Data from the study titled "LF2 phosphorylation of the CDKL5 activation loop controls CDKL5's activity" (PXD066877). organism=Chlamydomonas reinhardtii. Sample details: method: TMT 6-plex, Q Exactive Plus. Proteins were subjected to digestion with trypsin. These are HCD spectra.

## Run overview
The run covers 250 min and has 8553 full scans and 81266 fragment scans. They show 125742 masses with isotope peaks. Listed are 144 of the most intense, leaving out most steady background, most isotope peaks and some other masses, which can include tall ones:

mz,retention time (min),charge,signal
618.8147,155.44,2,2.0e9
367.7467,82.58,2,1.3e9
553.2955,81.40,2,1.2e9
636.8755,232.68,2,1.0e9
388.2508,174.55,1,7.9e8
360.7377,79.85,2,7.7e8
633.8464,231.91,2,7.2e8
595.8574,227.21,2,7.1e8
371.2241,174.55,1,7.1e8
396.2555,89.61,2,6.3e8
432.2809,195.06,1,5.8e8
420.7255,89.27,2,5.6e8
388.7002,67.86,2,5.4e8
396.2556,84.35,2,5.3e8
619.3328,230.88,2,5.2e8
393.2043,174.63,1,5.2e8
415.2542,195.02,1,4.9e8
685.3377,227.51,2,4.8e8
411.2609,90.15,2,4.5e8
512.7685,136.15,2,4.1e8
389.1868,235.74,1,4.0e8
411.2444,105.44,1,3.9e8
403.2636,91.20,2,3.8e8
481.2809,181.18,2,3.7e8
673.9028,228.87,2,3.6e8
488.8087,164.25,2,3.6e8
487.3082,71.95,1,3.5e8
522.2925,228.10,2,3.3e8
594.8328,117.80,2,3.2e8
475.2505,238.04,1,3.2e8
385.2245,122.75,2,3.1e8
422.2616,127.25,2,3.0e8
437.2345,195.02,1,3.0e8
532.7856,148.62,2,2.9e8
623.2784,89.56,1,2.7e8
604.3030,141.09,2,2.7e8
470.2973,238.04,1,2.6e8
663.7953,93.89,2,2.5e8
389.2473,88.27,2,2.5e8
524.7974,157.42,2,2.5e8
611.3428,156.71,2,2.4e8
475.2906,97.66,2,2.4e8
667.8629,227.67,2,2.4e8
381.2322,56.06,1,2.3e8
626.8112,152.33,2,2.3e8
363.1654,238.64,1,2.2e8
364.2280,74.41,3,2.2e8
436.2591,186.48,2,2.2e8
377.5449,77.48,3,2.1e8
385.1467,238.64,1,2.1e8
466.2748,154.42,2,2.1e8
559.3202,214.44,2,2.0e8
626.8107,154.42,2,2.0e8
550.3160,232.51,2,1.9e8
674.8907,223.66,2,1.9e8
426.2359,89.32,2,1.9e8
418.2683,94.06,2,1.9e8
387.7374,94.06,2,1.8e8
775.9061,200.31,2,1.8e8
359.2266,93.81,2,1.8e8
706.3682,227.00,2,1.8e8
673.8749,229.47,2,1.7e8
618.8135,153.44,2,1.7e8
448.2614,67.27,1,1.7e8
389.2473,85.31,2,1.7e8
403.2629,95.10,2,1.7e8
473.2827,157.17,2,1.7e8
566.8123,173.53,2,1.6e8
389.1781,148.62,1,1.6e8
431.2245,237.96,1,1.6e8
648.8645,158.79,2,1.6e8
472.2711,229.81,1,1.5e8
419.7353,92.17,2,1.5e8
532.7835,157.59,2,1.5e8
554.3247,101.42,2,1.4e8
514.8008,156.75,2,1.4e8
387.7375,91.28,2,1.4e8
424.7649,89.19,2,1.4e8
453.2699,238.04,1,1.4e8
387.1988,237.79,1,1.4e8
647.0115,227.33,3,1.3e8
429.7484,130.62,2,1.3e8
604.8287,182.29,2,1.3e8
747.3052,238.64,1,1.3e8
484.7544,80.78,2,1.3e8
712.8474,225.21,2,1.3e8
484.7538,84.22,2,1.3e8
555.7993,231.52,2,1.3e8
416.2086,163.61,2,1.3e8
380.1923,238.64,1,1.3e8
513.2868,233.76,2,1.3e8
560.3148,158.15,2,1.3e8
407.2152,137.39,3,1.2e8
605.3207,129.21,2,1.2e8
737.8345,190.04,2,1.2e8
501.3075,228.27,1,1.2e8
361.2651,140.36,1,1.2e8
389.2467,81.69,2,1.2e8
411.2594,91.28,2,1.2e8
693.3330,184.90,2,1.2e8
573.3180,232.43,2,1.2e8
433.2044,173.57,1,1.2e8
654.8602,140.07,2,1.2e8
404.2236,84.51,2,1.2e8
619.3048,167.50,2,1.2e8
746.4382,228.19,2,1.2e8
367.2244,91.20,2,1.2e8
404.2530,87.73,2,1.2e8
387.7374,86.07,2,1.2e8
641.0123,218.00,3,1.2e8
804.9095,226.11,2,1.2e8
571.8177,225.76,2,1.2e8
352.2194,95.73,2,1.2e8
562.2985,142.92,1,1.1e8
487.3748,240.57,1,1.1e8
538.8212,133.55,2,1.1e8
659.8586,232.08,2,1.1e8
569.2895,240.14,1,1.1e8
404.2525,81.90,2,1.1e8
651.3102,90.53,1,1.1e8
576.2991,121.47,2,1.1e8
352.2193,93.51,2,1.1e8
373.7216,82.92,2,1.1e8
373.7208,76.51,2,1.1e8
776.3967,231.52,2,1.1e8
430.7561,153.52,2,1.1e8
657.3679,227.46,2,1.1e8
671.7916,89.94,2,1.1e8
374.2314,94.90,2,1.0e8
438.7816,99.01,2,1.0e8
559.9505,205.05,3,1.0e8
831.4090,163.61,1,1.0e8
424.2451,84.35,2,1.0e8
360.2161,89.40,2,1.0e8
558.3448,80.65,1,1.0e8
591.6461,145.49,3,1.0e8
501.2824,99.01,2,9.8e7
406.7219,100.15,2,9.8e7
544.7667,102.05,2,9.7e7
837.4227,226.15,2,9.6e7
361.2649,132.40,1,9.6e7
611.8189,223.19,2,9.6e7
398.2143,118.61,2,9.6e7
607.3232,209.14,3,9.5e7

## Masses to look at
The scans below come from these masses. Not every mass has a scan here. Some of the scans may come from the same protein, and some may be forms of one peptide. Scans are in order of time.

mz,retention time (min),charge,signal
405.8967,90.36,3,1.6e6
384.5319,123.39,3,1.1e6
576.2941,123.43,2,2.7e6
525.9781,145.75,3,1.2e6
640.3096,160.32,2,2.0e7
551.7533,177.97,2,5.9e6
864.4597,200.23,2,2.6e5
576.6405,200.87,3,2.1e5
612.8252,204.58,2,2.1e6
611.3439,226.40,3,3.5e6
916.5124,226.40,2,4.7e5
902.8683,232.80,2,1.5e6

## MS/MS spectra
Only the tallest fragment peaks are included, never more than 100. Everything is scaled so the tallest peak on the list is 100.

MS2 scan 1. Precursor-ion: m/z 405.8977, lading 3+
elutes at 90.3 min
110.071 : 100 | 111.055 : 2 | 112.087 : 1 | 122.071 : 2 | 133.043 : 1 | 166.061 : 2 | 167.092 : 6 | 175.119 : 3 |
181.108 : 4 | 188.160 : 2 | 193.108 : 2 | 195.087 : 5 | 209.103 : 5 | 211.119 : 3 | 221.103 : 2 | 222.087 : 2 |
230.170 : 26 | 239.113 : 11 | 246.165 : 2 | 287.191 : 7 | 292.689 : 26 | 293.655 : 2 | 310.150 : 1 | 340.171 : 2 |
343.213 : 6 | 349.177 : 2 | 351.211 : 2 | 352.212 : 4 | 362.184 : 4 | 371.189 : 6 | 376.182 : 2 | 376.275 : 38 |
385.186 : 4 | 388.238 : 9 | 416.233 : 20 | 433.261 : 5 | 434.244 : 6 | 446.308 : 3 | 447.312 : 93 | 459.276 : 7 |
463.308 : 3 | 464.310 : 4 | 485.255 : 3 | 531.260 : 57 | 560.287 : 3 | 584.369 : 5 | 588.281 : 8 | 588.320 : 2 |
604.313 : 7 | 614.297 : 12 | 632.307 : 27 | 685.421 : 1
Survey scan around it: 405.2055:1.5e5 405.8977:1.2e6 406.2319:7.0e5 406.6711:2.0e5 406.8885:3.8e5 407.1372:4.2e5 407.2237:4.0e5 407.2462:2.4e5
Fragment ions:
- 376.275: y1 +K(tmt)
- 447.312: y2 +A
- 584.369: y3 +H
- 292.689: y3²⁺
- 685.421: y4 +T
- 343.213: y4²⁺
- 287.191: b1 +(tmt)-G
- 416.233: b2 +E
- 531.260: b3 +N(deam)
- 632.307: b4 +T
- 385.186: b5²⁺ +H
- 614.297: b4-H2O
- 376.182: b5-H2O²⁺
- 388.238: a2
- 604.313: a4
- 181.108: int HA-CO
- 209.103: int HA
- 211.119: int TH-CO
- 221.103: int TH-H2O
- 239.113: int TH
- 310.150: int THA
- 110.071: H immonium
- 230.170: intact tag
Assignment: (tmt)-GEN(deam)THAK(tmt)
Confidence: 0.98
Protein: Uncharacterized protein (CHLRE_10g424250v5, A8ICC1)

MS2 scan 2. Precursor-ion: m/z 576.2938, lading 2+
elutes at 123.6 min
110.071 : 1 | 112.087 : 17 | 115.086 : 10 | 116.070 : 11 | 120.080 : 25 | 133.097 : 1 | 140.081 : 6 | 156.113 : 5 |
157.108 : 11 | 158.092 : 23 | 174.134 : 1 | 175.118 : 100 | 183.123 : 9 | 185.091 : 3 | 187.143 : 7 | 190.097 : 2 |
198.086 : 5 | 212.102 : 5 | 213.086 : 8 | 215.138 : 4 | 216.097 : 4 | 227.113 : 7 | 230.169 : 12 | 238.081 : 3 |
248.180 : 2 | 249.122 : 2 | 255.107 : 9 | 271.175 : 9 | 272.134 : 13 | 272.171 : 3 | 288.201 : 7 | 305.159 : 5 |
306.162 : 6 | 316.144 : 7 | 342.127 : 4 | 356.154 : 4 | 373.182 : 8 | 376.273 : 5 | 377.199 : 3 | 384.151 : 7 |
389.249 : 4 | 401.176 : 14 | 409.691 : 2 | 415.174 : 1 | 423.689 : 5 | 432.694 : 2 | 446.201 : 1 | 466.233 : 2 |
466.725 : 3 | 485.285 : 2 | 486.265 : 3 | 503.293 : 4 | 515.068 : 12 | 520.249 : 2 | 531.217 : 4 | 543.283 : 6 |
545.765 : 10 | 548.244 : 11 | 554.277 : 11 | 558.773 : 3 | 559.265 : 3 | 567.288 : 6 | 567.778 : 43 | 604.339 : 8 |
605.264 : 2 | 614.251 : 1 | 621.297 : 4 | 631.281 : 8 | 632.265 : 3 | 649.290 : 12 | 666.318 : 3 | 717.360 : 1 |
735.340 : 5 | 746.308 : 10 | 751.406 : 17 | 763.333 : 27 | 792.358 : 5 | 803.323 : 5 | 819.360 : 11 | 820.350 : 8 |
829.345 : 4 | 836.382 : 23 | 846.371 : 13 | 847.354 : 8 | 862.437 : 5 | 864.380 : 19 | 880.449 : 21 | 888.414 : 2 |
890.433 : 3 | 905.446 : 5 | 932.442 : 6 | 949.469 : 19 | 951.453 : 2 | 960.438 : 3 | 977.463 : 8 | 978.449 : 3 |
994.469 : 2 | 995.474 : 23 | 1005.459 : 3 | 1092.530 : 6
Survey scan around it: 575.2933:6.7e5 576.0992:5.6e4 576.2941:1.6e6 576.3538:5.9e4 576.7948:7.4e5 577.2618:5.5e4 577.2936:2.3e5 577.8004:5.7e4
Fragment ions:
- 175.118: y1 +R
- 288.201: y2 +I
- 389.249: y3 +T
- 503.293: y4 +N
- 604.339: y5 +T
- 751.406: y6 +F
- 880.449: y7 +E
- 995.474: y8 +D
- 272.134: b2 +RD
- 401.176: b3 +E
- 548.244: b4 +F
- 649.290: b5 +T
- 763.333: b6 +N
- 864.380: b7 +T
- 432.694: b7²⁺
- 977.463: b8 +I
- 157.108: y1-H2O
- 158.092: y1-NH3
- 271.175: y2-NH3
- 485.285: y4-H2O
- 486.265: y4-NH3
- 862.437: y7-H2O
- 978.449: y8-NH3
- 255.107: b2-NH3
- 384.151: b3-NH3
- 531.217: b4-NH3
- 631.281: b5-H2O
- 632.265: b5-NH3
- 316.144: b5-H2O²⁺
- 746.308: b6-NH3
- 846.371: b7-H2O
- 847.354: b7-NH3
- 423.689: b7-H2O²⁺
- 960.438: b8-NH3
- 373.182: a3
- 520.249: a4
- 621.297: a5
- 735.340: a6
- 836.382: a7
- 949.469: a8
- 567.288: precursor-H2O²⁺
- 567.778: precursor-NH3²⁺
- 187.143: int TI-CO
- 198.086: int TN-H2O
- 215.138: int TI
- 216.097: int TN
- 249.122: int FT
- 112.087: R-NH3 immonium
- 120.080: F immonium
Assignment: RDEFTNTIR
Confidence: 0.99
Protein: Uncharacterized protein (CHLRE_10g424250v5, A8ICC1)

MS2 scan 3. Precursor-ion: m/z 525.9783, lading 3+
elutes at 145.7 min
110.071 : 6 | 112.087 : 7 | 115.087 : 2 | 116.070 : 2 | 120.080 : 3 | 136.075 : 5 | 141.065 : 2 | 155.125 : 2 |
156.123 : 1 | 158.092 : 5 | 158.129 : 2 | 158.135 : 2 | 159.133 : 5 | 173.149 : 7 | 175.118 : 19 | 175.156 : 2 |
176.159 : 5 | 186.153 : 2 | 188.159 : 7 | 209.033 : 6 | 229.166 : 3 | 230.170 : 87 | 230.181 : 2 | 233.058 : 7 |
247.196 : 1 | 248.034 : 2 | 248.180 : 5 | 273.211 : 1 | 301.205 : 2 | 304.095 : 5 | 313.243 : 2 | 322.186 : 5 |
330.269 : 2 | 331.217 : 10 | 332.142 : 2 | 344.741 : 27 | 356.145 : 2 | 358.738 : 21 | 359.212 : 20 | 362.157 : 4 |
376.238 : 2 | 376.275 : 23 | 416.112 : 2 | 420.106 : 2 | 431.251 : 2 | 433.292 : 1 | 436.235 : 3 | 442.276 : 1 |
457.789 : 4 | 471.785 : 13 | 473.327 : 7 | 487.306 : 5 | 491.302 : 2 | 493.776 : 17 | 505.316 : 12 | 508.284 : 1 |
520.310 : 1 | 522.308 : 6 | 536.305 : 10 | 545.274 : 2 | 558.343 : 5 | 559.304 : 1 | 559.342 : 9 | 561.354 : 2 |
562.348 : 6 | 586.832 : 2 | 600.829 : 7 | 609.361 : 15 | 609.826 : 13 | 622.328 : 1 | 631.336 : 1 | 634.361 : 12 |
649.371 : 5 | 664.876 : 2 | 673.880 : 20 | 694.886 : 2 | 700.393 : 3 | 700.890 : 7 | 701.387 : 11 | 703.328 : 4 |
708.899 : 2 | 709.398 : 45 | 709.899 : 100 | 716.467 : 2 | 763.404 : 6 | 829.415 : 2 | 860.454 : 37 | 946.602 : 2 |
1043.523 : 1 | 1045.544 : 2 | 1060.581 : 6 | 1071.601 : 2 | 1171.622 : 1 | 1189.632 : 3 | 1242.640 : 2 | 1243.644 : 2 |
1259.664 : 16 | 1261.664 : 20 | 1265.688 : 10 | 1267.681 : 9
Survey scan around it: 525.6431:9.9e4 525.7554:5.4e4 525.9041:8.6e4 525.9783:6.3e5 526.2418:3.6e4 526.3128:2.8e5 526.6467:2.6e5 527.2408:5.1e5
Fragment ions:
- 376.275: y1 +K(tmt)
- 505.316: y2 +E
- 634.361: y3 +E
- 763.404: y4 +E
- 860.454: y5 +P
- 609.361: y6²⁺ +K(tmt)
- 359.212: b1 +(tmt)-E
- 716.467: b2 +K(tmt)
- 358.738: b2²⁺
- 471.785: b4²⁺ +PE
- 1071.601: b5 +E
- 536.305: b5²⁺
- 600.829: b6²⁺ +E
- 487.306: y2-H2O
- 331.217: a1
- 356.145: int PEE
- 230.170: intact tag
Assignment: (tmt)-EK(tmt)PEEEK(tmt)
Confidence: 0.99
Protein: SUI1 domain-containing protein (CHLRE_07g353550v5, A0A2K3DLH8)

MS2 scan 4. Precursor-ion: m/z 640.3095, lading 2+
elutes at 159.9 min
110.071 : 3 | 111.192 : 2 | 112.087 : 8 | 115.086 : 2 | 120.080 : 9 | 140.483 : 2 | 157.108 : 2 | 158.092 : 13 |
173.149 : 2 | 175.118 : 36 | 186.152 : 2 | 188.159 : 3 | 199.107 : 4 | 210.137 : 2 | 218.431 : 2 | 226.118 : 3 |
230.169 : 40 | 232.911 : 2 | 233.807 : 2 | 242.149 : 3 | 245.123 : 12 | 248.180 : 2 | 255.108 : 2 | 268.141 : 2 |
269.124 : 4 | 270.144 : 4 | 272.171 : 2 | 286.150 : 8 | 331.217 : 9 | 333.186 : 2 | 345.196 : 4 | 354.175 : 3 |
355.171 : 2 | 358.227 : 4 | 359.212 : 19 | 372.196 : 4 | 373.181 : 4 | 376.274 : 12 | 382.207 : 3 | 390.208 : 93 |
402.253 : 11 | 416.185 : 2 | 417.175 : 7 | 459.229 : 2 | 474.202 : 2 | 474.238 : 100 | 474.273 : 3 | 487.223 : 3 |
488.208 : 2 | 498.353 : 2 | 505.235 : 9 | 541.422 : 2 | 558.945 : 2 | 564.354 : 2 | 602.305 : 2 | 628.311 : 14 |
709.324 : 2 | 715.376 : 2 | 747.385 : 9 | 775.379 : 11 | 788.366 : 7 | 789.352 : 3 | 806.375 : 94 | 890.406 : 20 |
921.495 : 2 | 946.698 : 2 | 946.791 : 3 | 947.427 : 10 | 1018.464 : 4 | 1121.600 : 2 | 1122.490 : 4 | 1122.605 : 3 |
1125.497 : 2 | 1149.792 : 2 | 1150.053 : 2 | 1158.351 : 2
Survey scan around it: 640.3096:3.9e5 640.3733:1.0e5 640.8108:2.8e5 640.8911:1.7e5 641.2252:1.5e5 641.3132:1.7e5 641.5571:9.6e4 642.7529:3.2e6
Fragment ions:
- 175.118: y1 +R
- 333.186: y3 +AS
- 390.208: y4 +G
- 505.235: y5 +D
- 709.324: y7 +GF
- 806.375: y8 +P
- 359.212: b1 +(tmt)-E
- 474.238: b2 +D
- 628.311: b4 +PG
- 775.379: b5 +F
- 890.406: b6 +D
- 947.427: b7 +G
- 1018.464: b8 +A
- 157.108: y1-H2O
- 158.092: y1-NH3
- 245.123: y2-NH3
- 372.196: y4-H2O
- 373.181: y4-NH3
- 487.223: y5-H2O
- 488.208: y5-NH3
- 788.366: y8-H2O
- 789.352: y8-NH3
- 331.217: a1
- 747.385: a5
- 417.175: int DPGF
- 112.087: R-NH3 immonium
- 120.080: F immonium
- 230.169: intact tag
Assignment: (tmt)-EDPGFDGASR
Confidence: 0.99
Protein: Uncharacterized protein (CHLRE_10g424250v5, A8ICC1)

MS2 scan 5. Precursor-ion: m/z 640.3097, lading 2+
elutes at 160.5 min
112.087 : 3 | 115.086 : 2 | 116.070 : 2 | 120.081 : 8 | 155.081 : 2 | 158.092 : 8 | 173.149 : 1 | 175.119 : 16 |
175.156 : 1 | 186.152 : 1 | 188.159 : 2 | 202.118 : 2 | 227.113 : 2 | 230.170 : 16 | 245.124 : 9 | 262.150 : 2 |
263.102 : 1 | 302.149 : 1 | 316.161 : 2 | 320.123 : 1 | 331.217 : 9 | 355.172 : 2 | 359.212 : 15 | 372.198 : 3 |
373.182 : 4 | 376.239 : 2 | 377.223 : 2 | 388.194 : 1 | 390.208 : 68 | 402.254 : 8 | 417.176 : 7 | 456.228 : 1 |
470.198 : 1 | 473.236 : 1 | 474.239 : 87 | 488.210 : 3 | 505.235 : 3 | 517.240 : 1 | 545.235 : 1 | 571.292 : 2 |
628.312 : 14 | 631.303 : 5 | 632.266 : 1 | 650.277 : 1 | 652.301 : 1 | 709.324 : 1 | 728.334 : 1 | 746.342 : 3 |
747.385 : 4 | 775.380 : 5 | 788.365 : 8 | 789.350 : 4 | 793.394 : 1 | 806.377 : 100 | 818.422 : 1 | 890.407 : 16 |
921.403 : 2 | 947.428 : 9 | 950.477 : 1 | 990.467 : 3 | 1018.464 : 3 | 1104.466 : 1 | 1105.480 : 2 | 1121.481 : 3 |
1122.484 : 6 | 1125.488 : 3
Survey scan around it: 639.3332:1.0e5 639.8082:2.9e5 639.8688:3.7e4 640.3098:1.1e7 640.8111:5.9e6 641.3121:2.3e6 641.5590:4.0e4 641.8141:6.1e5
Same precursor as scan 4. Recurring here: that scan's b6, b7, b8, y1, y4, y5, y7 and y8.
Fragment ions:
- 175.119: y1 +R
- 262.150: y2 +S
- 390.208: y4 +GA
- 505.235: y5 +D
- 652.301: y6 +F
- 709.324: y7 +G
- 806.377: y8 +P
- 921.403: y9 +D
- 359.212: b1 +(tmt)-E
- 474.239: b2 +D
- 571.292: b3 +P
- 628.312: b4 +G
- 775.380: b5 +F
- 890.407: b6 +D
- 947.428: b7 +G
- 1018.464: b8 +A
- 158.092: y1-NH3
- 245.124: y2-NH3
- 316.161: y3-NH3
- 372.198: y4-H2O
- 373.182: y4-NH3
- 488.210: y5-NH3
- 788.365: y8-H2O
- 789.350: y8-NH3
- 456.228: b2-H2O
- 331.217: a1
- 747.385: a5
- 990.467: a8
- 631.303: precursor-H2O²⁺
- 155.081: int PG
- 263.102: int FD
- 302.149: int PGF
- 320.123: int GFD
- 417.176: int DPGF
- 545.235: int PGFDGA
- 112.087: R-NH3 immonium
- 120.081: F immonium
- 230.170: intact tag
Assignment: (tmt)-EDPGFDGASR
Confidence: 0.99
Protein: Uncharacterized protein (CHLRE_10g424250v5, A8ICC1)

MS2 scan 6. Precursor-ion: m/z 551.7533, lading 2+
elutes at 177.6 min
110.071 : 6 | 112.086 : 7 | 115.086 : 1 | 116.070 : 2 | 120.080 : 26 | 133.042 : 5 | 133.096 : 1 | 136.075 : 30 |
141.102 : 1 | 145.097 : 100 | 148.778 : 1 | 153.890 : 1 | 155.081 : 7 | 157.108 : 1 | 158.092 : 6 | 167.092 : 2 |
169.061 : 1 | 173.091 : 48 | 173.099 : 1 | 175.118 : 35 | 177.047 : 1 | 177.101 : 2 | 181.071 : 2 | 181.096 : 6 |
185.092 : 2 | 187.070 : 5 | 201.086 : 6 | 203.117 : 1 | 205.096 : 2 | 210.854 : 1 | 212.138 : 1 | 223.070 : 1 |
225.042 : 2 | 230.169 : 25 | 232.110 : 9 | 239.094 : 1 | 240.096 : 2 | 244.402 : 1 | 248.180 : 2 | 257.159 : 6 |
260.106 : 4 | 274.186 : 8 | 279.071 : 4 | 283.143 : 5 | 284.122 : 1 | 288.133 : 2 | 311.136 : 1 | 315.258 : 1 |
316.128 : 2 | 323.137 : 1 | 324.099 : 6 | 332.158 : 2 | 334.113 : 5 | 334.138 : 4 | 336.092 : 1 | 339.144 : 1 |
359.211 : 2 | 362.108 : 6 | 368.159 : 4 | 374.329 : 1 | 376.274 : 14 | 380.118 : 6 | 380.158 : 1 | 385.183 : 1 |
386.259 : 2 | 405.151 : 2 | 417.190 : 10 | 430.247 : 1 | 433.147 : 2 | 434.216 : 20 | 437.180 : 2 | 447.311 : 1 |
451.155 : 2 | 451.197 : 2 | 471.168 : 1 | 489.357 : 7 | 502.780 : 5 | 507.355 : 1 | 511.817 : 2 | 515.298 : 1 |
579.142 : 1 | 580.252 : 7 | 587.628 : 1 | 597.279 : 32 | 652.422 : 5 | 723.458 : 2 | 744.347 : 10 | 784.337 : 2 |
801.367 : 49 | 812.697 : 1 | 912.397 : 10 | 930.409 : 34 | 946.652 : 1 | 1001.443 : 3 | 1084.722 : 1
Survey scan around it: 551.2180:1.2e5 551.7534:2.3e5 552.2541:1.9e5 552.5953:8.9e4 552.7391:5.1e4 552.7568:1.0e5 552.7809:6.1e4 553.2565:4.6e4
Fragment ions: no assignments
Assignment: unidentified

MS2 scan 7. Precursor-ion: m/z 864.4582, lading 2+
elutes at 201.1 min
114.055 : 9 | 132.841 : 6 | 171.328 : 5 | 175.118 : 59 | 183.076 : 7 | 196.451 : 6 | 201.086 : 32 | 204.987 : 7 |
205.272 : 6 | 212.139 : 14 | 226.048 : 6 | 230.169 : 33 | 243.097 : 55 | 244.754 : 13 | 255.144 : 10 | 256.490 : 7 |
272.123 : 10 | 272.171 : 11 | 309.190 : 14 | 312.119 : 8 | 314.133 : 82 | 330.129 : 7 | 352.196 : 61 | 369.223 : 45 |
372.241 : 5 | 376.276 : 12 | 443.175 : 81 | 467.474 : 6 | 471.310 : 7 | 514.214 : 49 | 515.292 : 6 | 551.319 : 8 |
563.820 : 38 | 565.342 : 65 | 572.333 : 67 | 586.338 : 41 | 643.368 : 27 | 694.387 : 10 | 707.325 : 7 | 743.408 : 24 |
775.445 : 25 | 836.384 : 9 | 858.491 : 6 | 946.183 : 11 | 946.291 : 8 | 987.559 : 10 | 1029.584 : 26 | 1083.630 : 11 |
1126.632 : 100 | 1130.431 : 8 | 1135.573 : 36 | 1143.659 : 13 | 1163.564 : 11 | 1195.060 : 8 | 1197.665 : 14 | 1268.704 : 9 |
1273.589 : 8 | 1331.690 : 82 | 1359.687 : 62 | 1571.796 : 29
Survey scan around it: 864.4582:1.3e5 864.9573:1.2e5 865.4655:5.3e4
Fragment ions:
- 175.118: y1 +R
- 272.171: y2 +P
- 369.223: y3 +P
- 565.342: y5 +PV
- 694.387: y6 +E
- 1143.659: y10
- 572.333: y10²⁺
- 643.368: y12²⁺ +AA
- 743.408: y14²⁺ +AE
- 114.055: b1 +(ac)-A
- 243.097: b2 +E
- 314.133: b3 +A
- 443.175: b4 +E
- 514.214: b5 +A
- 1163.564: b11
- 1359.687: b13 +PV
- 255.144: y2-NH3
- 352.196: y3-NH3
- 1029.584: y9-NH3
- 515.292: y9-NH3²⁺
- 1126.632: y10-NH3
- 563.820: y10-NH3²⁺
- 1197.665: y11-NH3
- 1268.704: y12-NH3
- 1135.573: a11
- 1331.690: a13
- 183.076: int EA-H2O
- 201.086: int EA
- 272.123: int AEA
- 312.119: int EAE-H2O
- 330.129: int EAE
Assignment: (ac)-AEAEAAPPVREPVPPR
Confidence: 0.99
Protein: SUI1 domain-containing protein (CHLRE_07g353550v5, A0A2K3DLH8)

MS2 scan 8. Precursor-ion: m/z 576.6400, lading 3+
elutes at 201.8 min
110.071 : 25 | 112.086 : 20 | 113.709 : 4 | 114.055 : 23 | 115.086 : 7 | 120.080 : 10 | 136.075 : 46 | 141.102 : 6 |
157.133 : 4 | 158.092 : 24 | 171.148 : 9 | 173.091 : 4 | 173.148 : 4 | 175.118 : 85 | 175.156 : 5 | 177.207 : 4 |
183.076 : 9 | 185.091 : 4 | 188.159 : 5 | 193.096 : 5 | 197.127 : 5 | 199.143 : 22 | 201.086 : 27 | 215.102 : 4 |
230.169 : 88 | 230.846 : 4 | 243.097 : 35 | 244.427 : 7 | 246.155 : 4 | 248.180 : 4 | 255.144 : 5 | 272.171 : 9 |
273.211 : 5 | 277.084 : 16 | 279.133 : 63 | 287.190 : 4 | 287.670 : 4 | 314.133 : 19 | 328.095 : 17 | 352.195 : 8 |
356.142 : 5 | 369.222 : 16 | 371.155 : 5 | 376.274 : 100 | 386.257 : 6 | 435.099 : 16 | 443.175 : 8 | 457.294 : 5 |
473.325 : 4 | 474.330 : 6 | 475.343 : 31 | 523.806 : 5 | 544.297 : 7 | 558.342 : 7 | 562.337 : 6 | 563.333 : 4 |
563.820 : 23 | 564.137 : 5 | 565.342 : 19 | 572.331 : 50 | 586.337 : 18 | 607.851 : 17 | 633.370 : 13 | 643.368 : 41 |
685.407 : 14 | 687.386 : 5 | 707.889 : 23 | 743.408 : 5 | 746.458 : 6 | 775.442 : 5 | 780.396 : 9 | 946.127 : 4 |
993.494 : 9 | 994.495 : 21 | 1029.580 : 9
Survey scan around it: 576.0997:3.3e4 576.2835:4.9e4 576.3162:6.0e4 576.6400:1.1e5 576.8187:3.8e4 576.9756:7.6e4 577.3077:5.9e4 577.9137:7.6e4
The same neutral mass as scan 7, in a different charge state. Recurring here: that scan's b4, y1, y2, y3, y5, y10²⁺, y12²⁺ and y14²⁺.
Fragment ions:
- 175.118: y1 +R
- 272.171: y2 +P
- 369.222: y3 +P
- 565.342: y5 +PV
- 523.806: y9²⁺
- 572.331: y10²⁺ +P
- 607.851: y11²⁺ +A
- 643.368: y12²⁺ +A
- 707.889: y13²⁺ +E
- 743.408: y14²⁺ +A
- 114.055: b1 +(ac)-A
- 243.097: b2 +E
- 314.133: b3 +A
- 443.175: b4 +E
- 158.092: y1-NH3
- 255.144: y2-NH3
- 352.195: y3-NH3
- 1029.580: y9-NH3
- 563.333: y10-H2O²⁺
- 563.820: y10-NH3²⁺
- 215.102: a2
- 112.086: R-NH3 immonium
Assignment: (ac)-AEAEAAPPVREPVPPR
Confidence: 0.99
Protein: SUI1 domain-containing protein (CHLRE_07g353550v5, A0A2K3DLH8)

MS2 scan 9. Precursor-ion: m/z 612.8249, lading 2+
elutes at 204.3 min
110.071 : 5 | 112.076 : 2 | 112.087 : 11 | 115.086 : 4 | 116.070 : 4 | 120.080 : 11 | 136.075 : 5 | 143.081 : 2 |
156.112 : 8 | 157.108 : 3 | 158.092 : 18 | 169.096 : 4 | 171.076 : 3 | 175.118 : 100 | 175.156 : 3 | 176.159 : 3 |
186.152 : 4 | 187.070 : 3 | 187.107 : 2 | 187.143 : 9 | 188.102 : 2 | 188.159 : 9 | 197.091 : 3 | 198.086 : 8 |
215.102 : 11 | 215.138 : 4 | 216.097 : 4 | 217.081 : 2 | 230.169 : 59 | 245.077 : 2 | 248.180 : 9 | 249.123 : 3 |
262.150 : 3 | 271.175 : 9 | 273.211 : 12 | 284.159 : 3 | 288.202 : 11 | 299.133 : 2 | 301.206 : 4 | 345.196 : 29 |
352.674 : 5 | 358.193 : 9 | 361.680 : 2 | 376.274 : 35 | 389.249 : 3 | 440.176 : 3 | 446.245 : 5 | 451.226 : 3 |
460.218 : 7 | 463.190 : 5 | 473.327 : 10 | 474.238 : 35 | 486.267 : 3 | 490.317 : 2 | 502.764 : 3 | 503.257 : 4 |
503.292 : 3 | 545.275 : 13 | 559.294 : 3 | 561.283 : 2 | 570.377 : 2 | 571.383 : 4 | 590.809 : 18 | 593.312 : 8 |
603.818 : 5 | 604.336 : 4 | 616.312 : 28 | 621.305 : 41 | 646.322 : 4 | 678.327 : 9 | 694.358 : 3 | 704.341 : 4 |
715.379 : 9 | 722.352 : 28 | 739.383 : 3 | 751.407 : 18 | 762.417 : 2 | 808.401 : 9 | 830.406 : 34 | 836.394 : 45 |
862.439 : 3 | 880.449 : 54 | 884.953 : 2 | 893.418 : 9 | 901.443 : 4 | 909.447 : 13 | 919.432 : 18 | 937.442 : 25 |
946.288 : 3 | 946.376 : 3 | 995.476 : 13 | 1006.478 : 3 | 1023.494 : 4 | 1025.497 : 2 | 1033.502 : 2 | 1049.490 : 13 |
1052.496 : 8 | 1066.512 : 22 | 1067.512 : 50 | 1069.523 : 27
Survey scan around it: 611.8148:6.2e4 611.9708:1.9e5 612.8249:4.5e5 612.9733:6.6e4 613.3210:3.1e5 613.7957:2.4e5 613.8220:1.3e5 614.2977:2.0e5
Against scan 2, this peptide measures about 73.06 Da heavier. Recurring here: that scan's y1, y2, y3, y4, y5, y6 and y7. Moved by the same mass: that scan's b2 to 345.196 (b1 here), b3 to 474.238 (b2 here), b4 to 621.305 (b3 here), b5 to 722.352 (b4 here), b6 to 836.394 (b5 here).
Fragment ions:
- 175.118: y1 +R
- 288.202: y2 +I
- 389.249: y3 +T
- 503.292: y4 +N
- 604.336: y5 +T
- 751.407: y6 +F
- 880.449: y7 +E
- 345.196: b1 +(tmt)-D
- 474.238: b2 +E
- 621.305: b3 +F
- 722.352: b4 +T
- 836.394: b5 +N
- 937.442: b6 +T
- 157.108: y1-H2O
- 158.092: y1-NH3
- 271.175: y2-NH3
- 486.267: y4-NH3
- 862.439: y7-H2O
- 704.341: b4-H2O
- 919.432: b6-H2O
- 1033.502: b7-NH3
- 446.245: a2
- 593.312: a3
- 694.358: a4
- 808.401: a5
- 909.447: a6
- 603.818: precursor-H2O²⁺
- 187.143: int TI-CO
- 188.102: int TN-CO
- 198.086: int TN-H2O
- 215.138: int TI
- 216.097: int TN
- 249.123: int FT
- 112.087: R-NH3 immonium
- 120.080: F immonium
- 230.169: intact tag
Assignment: (tmt)-DEFTNTIR
Confidence: 0.99
Protein: Uncharacterized protein (CHLRE_10g424250v5, A8ICC1)

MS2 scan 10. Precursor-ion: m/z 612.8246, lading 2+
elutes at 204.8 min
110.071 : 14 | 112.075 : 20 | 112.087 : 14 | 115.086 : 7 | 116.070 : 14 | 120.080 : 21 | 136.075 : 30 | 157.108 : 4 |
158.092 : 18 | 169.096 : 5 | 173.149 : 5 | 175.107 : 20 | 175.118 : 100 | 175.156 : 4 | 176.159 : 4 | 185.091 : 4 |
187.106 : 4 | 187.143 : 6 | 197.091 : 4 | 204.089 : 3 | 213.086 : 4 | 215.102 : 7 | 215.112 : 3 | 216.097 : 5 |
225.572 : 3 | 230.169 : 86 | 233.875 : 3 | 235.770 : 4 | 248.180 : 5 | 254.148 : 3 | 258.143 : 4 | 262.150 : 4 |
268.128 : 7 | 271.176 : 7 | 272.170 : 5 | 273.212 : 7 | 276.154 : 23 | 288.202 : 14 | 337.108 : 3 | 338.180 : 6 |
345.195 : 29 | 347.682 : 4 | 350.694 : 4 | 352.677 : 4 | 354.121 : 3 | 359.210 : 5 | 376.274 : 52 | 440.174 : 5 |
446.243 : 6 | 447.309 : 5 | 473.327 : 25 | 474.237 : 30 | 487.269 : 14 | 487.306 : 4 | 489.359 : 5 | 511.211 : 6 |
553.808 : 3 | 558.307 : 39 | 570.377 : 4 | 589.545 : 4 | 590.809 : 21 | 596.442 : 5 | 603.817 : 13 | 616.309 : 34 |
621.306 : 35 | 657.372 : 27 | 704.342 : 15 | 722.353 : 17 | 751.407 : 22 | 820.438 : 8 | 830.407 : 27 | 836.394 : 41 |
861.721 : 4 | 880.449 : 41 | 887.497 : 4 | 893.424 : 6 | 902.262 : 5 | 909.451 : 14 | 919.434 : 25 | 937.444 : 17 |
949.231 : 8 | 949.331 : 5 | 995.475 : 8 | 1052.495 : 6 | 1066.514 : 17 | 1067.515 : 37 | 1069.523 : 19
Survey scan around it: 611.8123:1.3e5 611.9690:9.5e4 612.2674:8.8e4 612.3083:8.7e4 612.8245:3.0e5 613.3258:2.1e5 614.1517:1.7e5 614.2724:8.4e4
Same precursor as scan 9. Recurring here: scan 9's b3, b4, b5, b6, y1, y2, y6 and y7.
Fragment ions:
- 175.118: y1 +R
- 288.202: y2 +I
- 751.407: y6
- 880.449: y7 +E
- 345.195: b1 +(tmt)-D
- 474.237: b2 +E
- 621.306: b3 +F
- 722.353: b4 +T
- 836.394: b5 +N
- 937.444: b6 +T
- 157.108: y1-H2O
- 158.092: y1-NH3
- 271.176: y2-NH3
- 704.342: b4-H2O
- 919.434: b6-H2O
- 446.243: a2
- 909.451: a6
- 603.817: precursor-H2O²⁺
- 112.087: R-NH3 immonium
- 120.080: F immonium
- 230.169: intact tag
Assignment: (tmt)-DEFTNTIR
Confidence: 0.99
Protein: Uncharacterized protein (CHLRE_10g424250v5, A8ICC1)

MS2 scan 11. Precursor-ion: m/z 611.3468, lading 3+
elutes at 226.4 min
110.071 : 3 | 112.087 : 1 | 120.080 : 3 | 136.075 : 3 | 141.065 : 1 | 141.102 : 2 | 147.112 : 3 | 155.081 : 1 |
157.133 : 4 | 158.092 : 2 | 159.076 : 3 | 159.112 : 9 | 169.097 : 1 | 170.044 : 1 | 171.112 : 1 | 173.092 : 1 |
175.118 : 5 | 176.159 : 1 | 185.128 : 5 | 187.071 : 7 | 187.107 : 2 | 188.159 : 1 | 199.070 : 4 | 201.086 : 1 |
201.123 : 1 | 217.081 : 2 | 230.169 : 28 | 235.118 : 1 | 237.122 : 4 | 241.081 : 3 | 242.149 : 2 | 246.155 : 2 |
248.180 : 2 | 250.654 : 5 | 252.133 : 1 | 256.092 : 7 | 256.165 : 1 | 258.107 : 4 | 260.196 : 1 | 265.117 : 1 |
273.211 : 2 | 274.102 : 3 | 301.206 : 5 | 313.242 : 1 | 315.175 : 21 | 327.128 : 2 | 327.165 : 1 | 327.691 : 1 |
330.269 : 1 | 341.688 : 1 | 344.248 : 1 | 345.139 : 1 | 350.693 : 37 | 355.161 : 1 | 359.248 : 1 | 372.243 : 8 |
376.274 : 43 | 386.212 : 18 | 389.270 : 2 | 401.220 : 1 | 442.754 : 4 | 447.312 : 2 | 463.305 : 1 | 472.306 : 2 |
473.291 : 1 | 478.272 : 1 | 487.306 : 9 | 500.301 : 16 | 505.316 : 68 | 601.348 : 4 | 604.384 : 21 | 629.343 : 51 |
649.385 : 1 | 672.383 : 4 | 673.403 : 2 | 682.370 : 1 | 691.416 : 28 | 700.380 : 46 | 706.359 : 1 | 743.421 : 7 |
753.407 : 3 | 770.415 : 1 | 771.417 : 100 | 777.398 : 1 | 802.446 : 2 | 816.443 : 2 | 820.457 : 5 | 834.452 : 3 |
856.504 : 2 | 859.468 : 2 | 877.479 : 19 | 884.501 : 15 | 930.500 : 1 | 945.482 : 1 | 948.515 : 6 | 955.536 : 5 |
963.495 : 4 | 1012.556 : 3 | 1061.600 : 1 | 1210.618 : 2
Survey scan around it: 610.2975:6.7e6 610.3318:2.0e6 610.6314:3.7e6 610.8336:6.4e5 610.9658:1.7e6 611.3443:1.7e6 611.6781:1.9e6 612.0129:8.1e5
Fragment ions:
- 376.274: y1 +K(tmt)
- 505.316: y2 +E
- 604.384: y3 +V
- 691.416: y4 +S
- 820.457: y5 +E
- 877.479: y6 +G
- 948.515: y7 +A
- 1061.600: y8 +L
- 301.206: b1 +(tmt)-A
- 372.243: b2 +A
- 500.301: b3 +Q
- 629.343: b4 +E
- 700.380: b5 +A
- 771.417: b6 +A
- 884.501: b7 +L
- 955.536: b8 +A
- 1012.556: b9 +G
- 359.248: y1-NH3
- 487.306: y2-H2O
- 673.403: y4-H2O
- 802.446: y5-H2O
- 859.468: y6-H2O
- 930.500: y7-H2O
- 682.370: b5-H2O
- 753.407: b6-H2O
- 1210.618: b11-H2O
- 273.211: a1
- 344.248: a2
- 472.306: a3
- 601.348: a4
- 672.383: a5
- 743.421: a6
- 856.504: a7
- 157.133: int AL-CO
- 159.076: int GE-CO
- 159.112: int SV-CO
- 169.097: int SV-H2O
- 173.092: int EA-CO
- 185.128: int AL
- 187.071: int GE
- 187.107: int SV
- 199.070: int ES-H2O
- 201.086: int EA
- 217.081: int ES
- 242.149: int LAG
- 256.092: int GES-H2O
- 256.165: int AAL
- 258.107: int QE
- 274.102: int GES
- 345.139: int AGES
- 230.169: intact tag
Assignment: (tmt)-AAQEAALAGESVEK(tmt)
Confidence: 0.99
Protein: SUI1 domain-containing protein (CHLRE_07g353550v5, A0A2K3DLH8)

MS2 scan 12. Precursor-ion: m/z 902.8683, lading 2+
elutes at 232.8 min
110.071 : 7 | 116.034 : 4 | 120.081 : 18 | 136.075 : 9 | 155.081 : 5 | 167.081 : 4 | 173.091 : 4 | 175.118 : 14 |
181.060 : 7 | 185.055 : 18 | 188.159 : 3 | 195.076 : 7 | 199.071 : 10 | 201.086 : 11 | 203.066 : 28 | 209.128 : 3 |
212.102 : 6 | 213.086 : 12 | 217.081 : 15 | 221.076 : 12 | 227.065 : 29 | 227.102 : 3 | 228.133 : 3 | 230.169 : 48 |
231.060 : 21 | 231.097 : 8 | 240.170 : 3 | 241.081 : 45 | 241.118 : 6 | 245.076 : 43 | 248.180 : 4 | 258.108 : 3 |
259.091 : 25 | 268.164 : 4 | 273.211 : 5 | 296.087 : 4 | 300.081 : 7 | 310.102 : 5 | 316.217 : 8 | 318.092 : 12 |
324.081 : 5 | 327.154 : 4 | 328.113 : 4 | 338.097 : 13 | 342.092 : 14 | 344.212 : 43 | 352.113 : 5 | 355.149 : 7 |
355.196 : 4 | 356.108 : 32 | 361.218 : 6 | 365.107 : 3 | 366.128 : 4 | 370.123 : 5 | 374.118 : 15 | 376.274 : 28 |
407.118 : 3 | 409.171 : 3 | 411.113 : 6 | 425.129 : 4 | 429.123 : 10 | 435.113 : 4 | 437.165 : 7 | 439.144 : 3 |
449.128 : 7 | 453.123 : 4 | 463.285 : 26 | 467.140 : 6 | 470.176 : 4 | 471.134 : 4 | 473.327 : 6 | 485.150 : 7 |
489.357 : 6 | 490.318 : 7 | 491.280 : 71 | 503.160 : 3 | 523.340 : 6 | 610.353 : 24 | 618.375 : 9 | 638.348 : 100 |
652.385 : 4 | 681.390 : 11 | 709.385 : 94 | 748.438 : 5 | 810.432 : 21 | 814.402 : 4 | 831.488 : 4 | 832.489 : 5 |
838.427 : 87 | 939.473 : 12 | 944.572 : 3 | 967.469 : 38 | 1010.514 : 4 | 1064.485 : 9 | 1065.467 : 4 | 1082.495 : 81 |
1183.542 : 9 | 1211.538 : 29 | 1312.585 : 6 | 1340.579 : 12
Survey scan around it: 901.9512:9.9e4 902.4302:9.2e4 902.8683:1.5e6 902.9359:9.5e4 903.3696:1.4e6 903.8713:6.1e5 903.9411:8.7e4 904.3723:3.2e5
Fragment ions:
- 221.076: y2 +DS
- 344.212: b1 +(tmt)-N
- 491.280: b2 +F
- 638.348: b3 +F
- 709.385: b4 +A
- 838.427: b5 +E
- 967.469: b6 +E
- 1082.495: b7 +D
- 1211.538: b8 +E
- 1340.579: b9 +E
- 203.066: y2-H2O
- 318.092: y3-H2O
- 1064.485: b7-H2O
- 1065.467: b7-NH3
- 316.217: a1
- 463.285: a2
- 610.353: a3
- 681.390: a4
- 810.432: a5
- 939.473: a6
- 1183.542: a8
- 1312.585: a9
- 173.091: int AE-CO
- 201.086: int AE
- 217.081: int ED-CO
- 227.065: int ED-H2O
- 231.060: int DD
- 231.097: int EE-CO
- 241.081: int EE-H2O
- 245.076: int ED
- 259.091: int EE
- 356.108: int EED-H2O
- 374.118: int EED
- 503.160: int EEDE
- 120.081: F immonium
- 230.169: intact tag
Assignment: (tmt)-NFFAEEDEEEDDS
Confidence: 0.99
Protein: SUI1 domain-containing protein (CHLRE_07g353550v5, A0A2K3DLH8)

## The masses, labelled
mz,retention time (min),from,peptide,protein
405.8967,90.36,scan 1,(tmt)-GEN(deam)THAK(tmt),Uncharacterized protein (A8ICC1)
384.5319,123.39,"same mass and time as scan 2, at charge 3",RDEFTNTIR,Uncharacterized protein (A8ICC1)
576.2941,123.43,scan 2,RDEFTNTIR,Uncharacterized protein (A8ICC1)
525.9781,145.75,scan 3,(tmt)-EK(tmt)PEEEK(tmt),SUI1 domain-containing protein (A0A2K3DLH8)
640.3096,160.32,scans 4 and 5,(tmt)-EDPGFDGASR,Uncharacterized protein (A8ICC1)
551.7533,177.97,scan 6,unassigned,-
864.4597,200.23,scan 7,(ac)-AEAEAAPPVREPVPPR,SUI1 domain-containing protein (A0A2K3DLH8)
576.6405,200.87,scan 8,(ac)-AEAEAAPPVREPVPPR,SUI1 domain-containing protein (A0A2K3DLH8)
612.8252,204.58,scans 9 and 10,(tmt)-DEFTNTIR,Uncharacterized protein (A8ICC1)
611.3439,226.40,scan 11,(tmt)-AAQEAALAGESVEK(tmt),SUI1 domain-containing protein (A0A2K3DLH8)
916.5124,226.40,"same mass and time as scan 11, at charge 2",(tmt)-AAQEAALAGESVEK(tmt),SUI1 domain-containing protein (A0A2K3DLH8)
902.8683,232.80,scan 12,(tmt)-NFFAEEDEEEDDS,SUI1 domain-containing protein (A0A2K3DLH8)

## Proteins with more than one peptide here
- Scans 1, 2, 4, 5, 9 and 10: 4 peptides of Uncharacterized protein (CHLRE_10g424250v5, A8ICC1). These scans cover residues 105-113, 123-129 and 166-175 of its 242 residues.
- Scans 3, 7, 8, 11 and 12: 4 peptides of SUI1 domain-containing protein (CHLRE_07g353550v5, A0A2K3DLH8). These scans cover residues 2-17, 47-60, 65-71 and 178-190 of its 190 residues.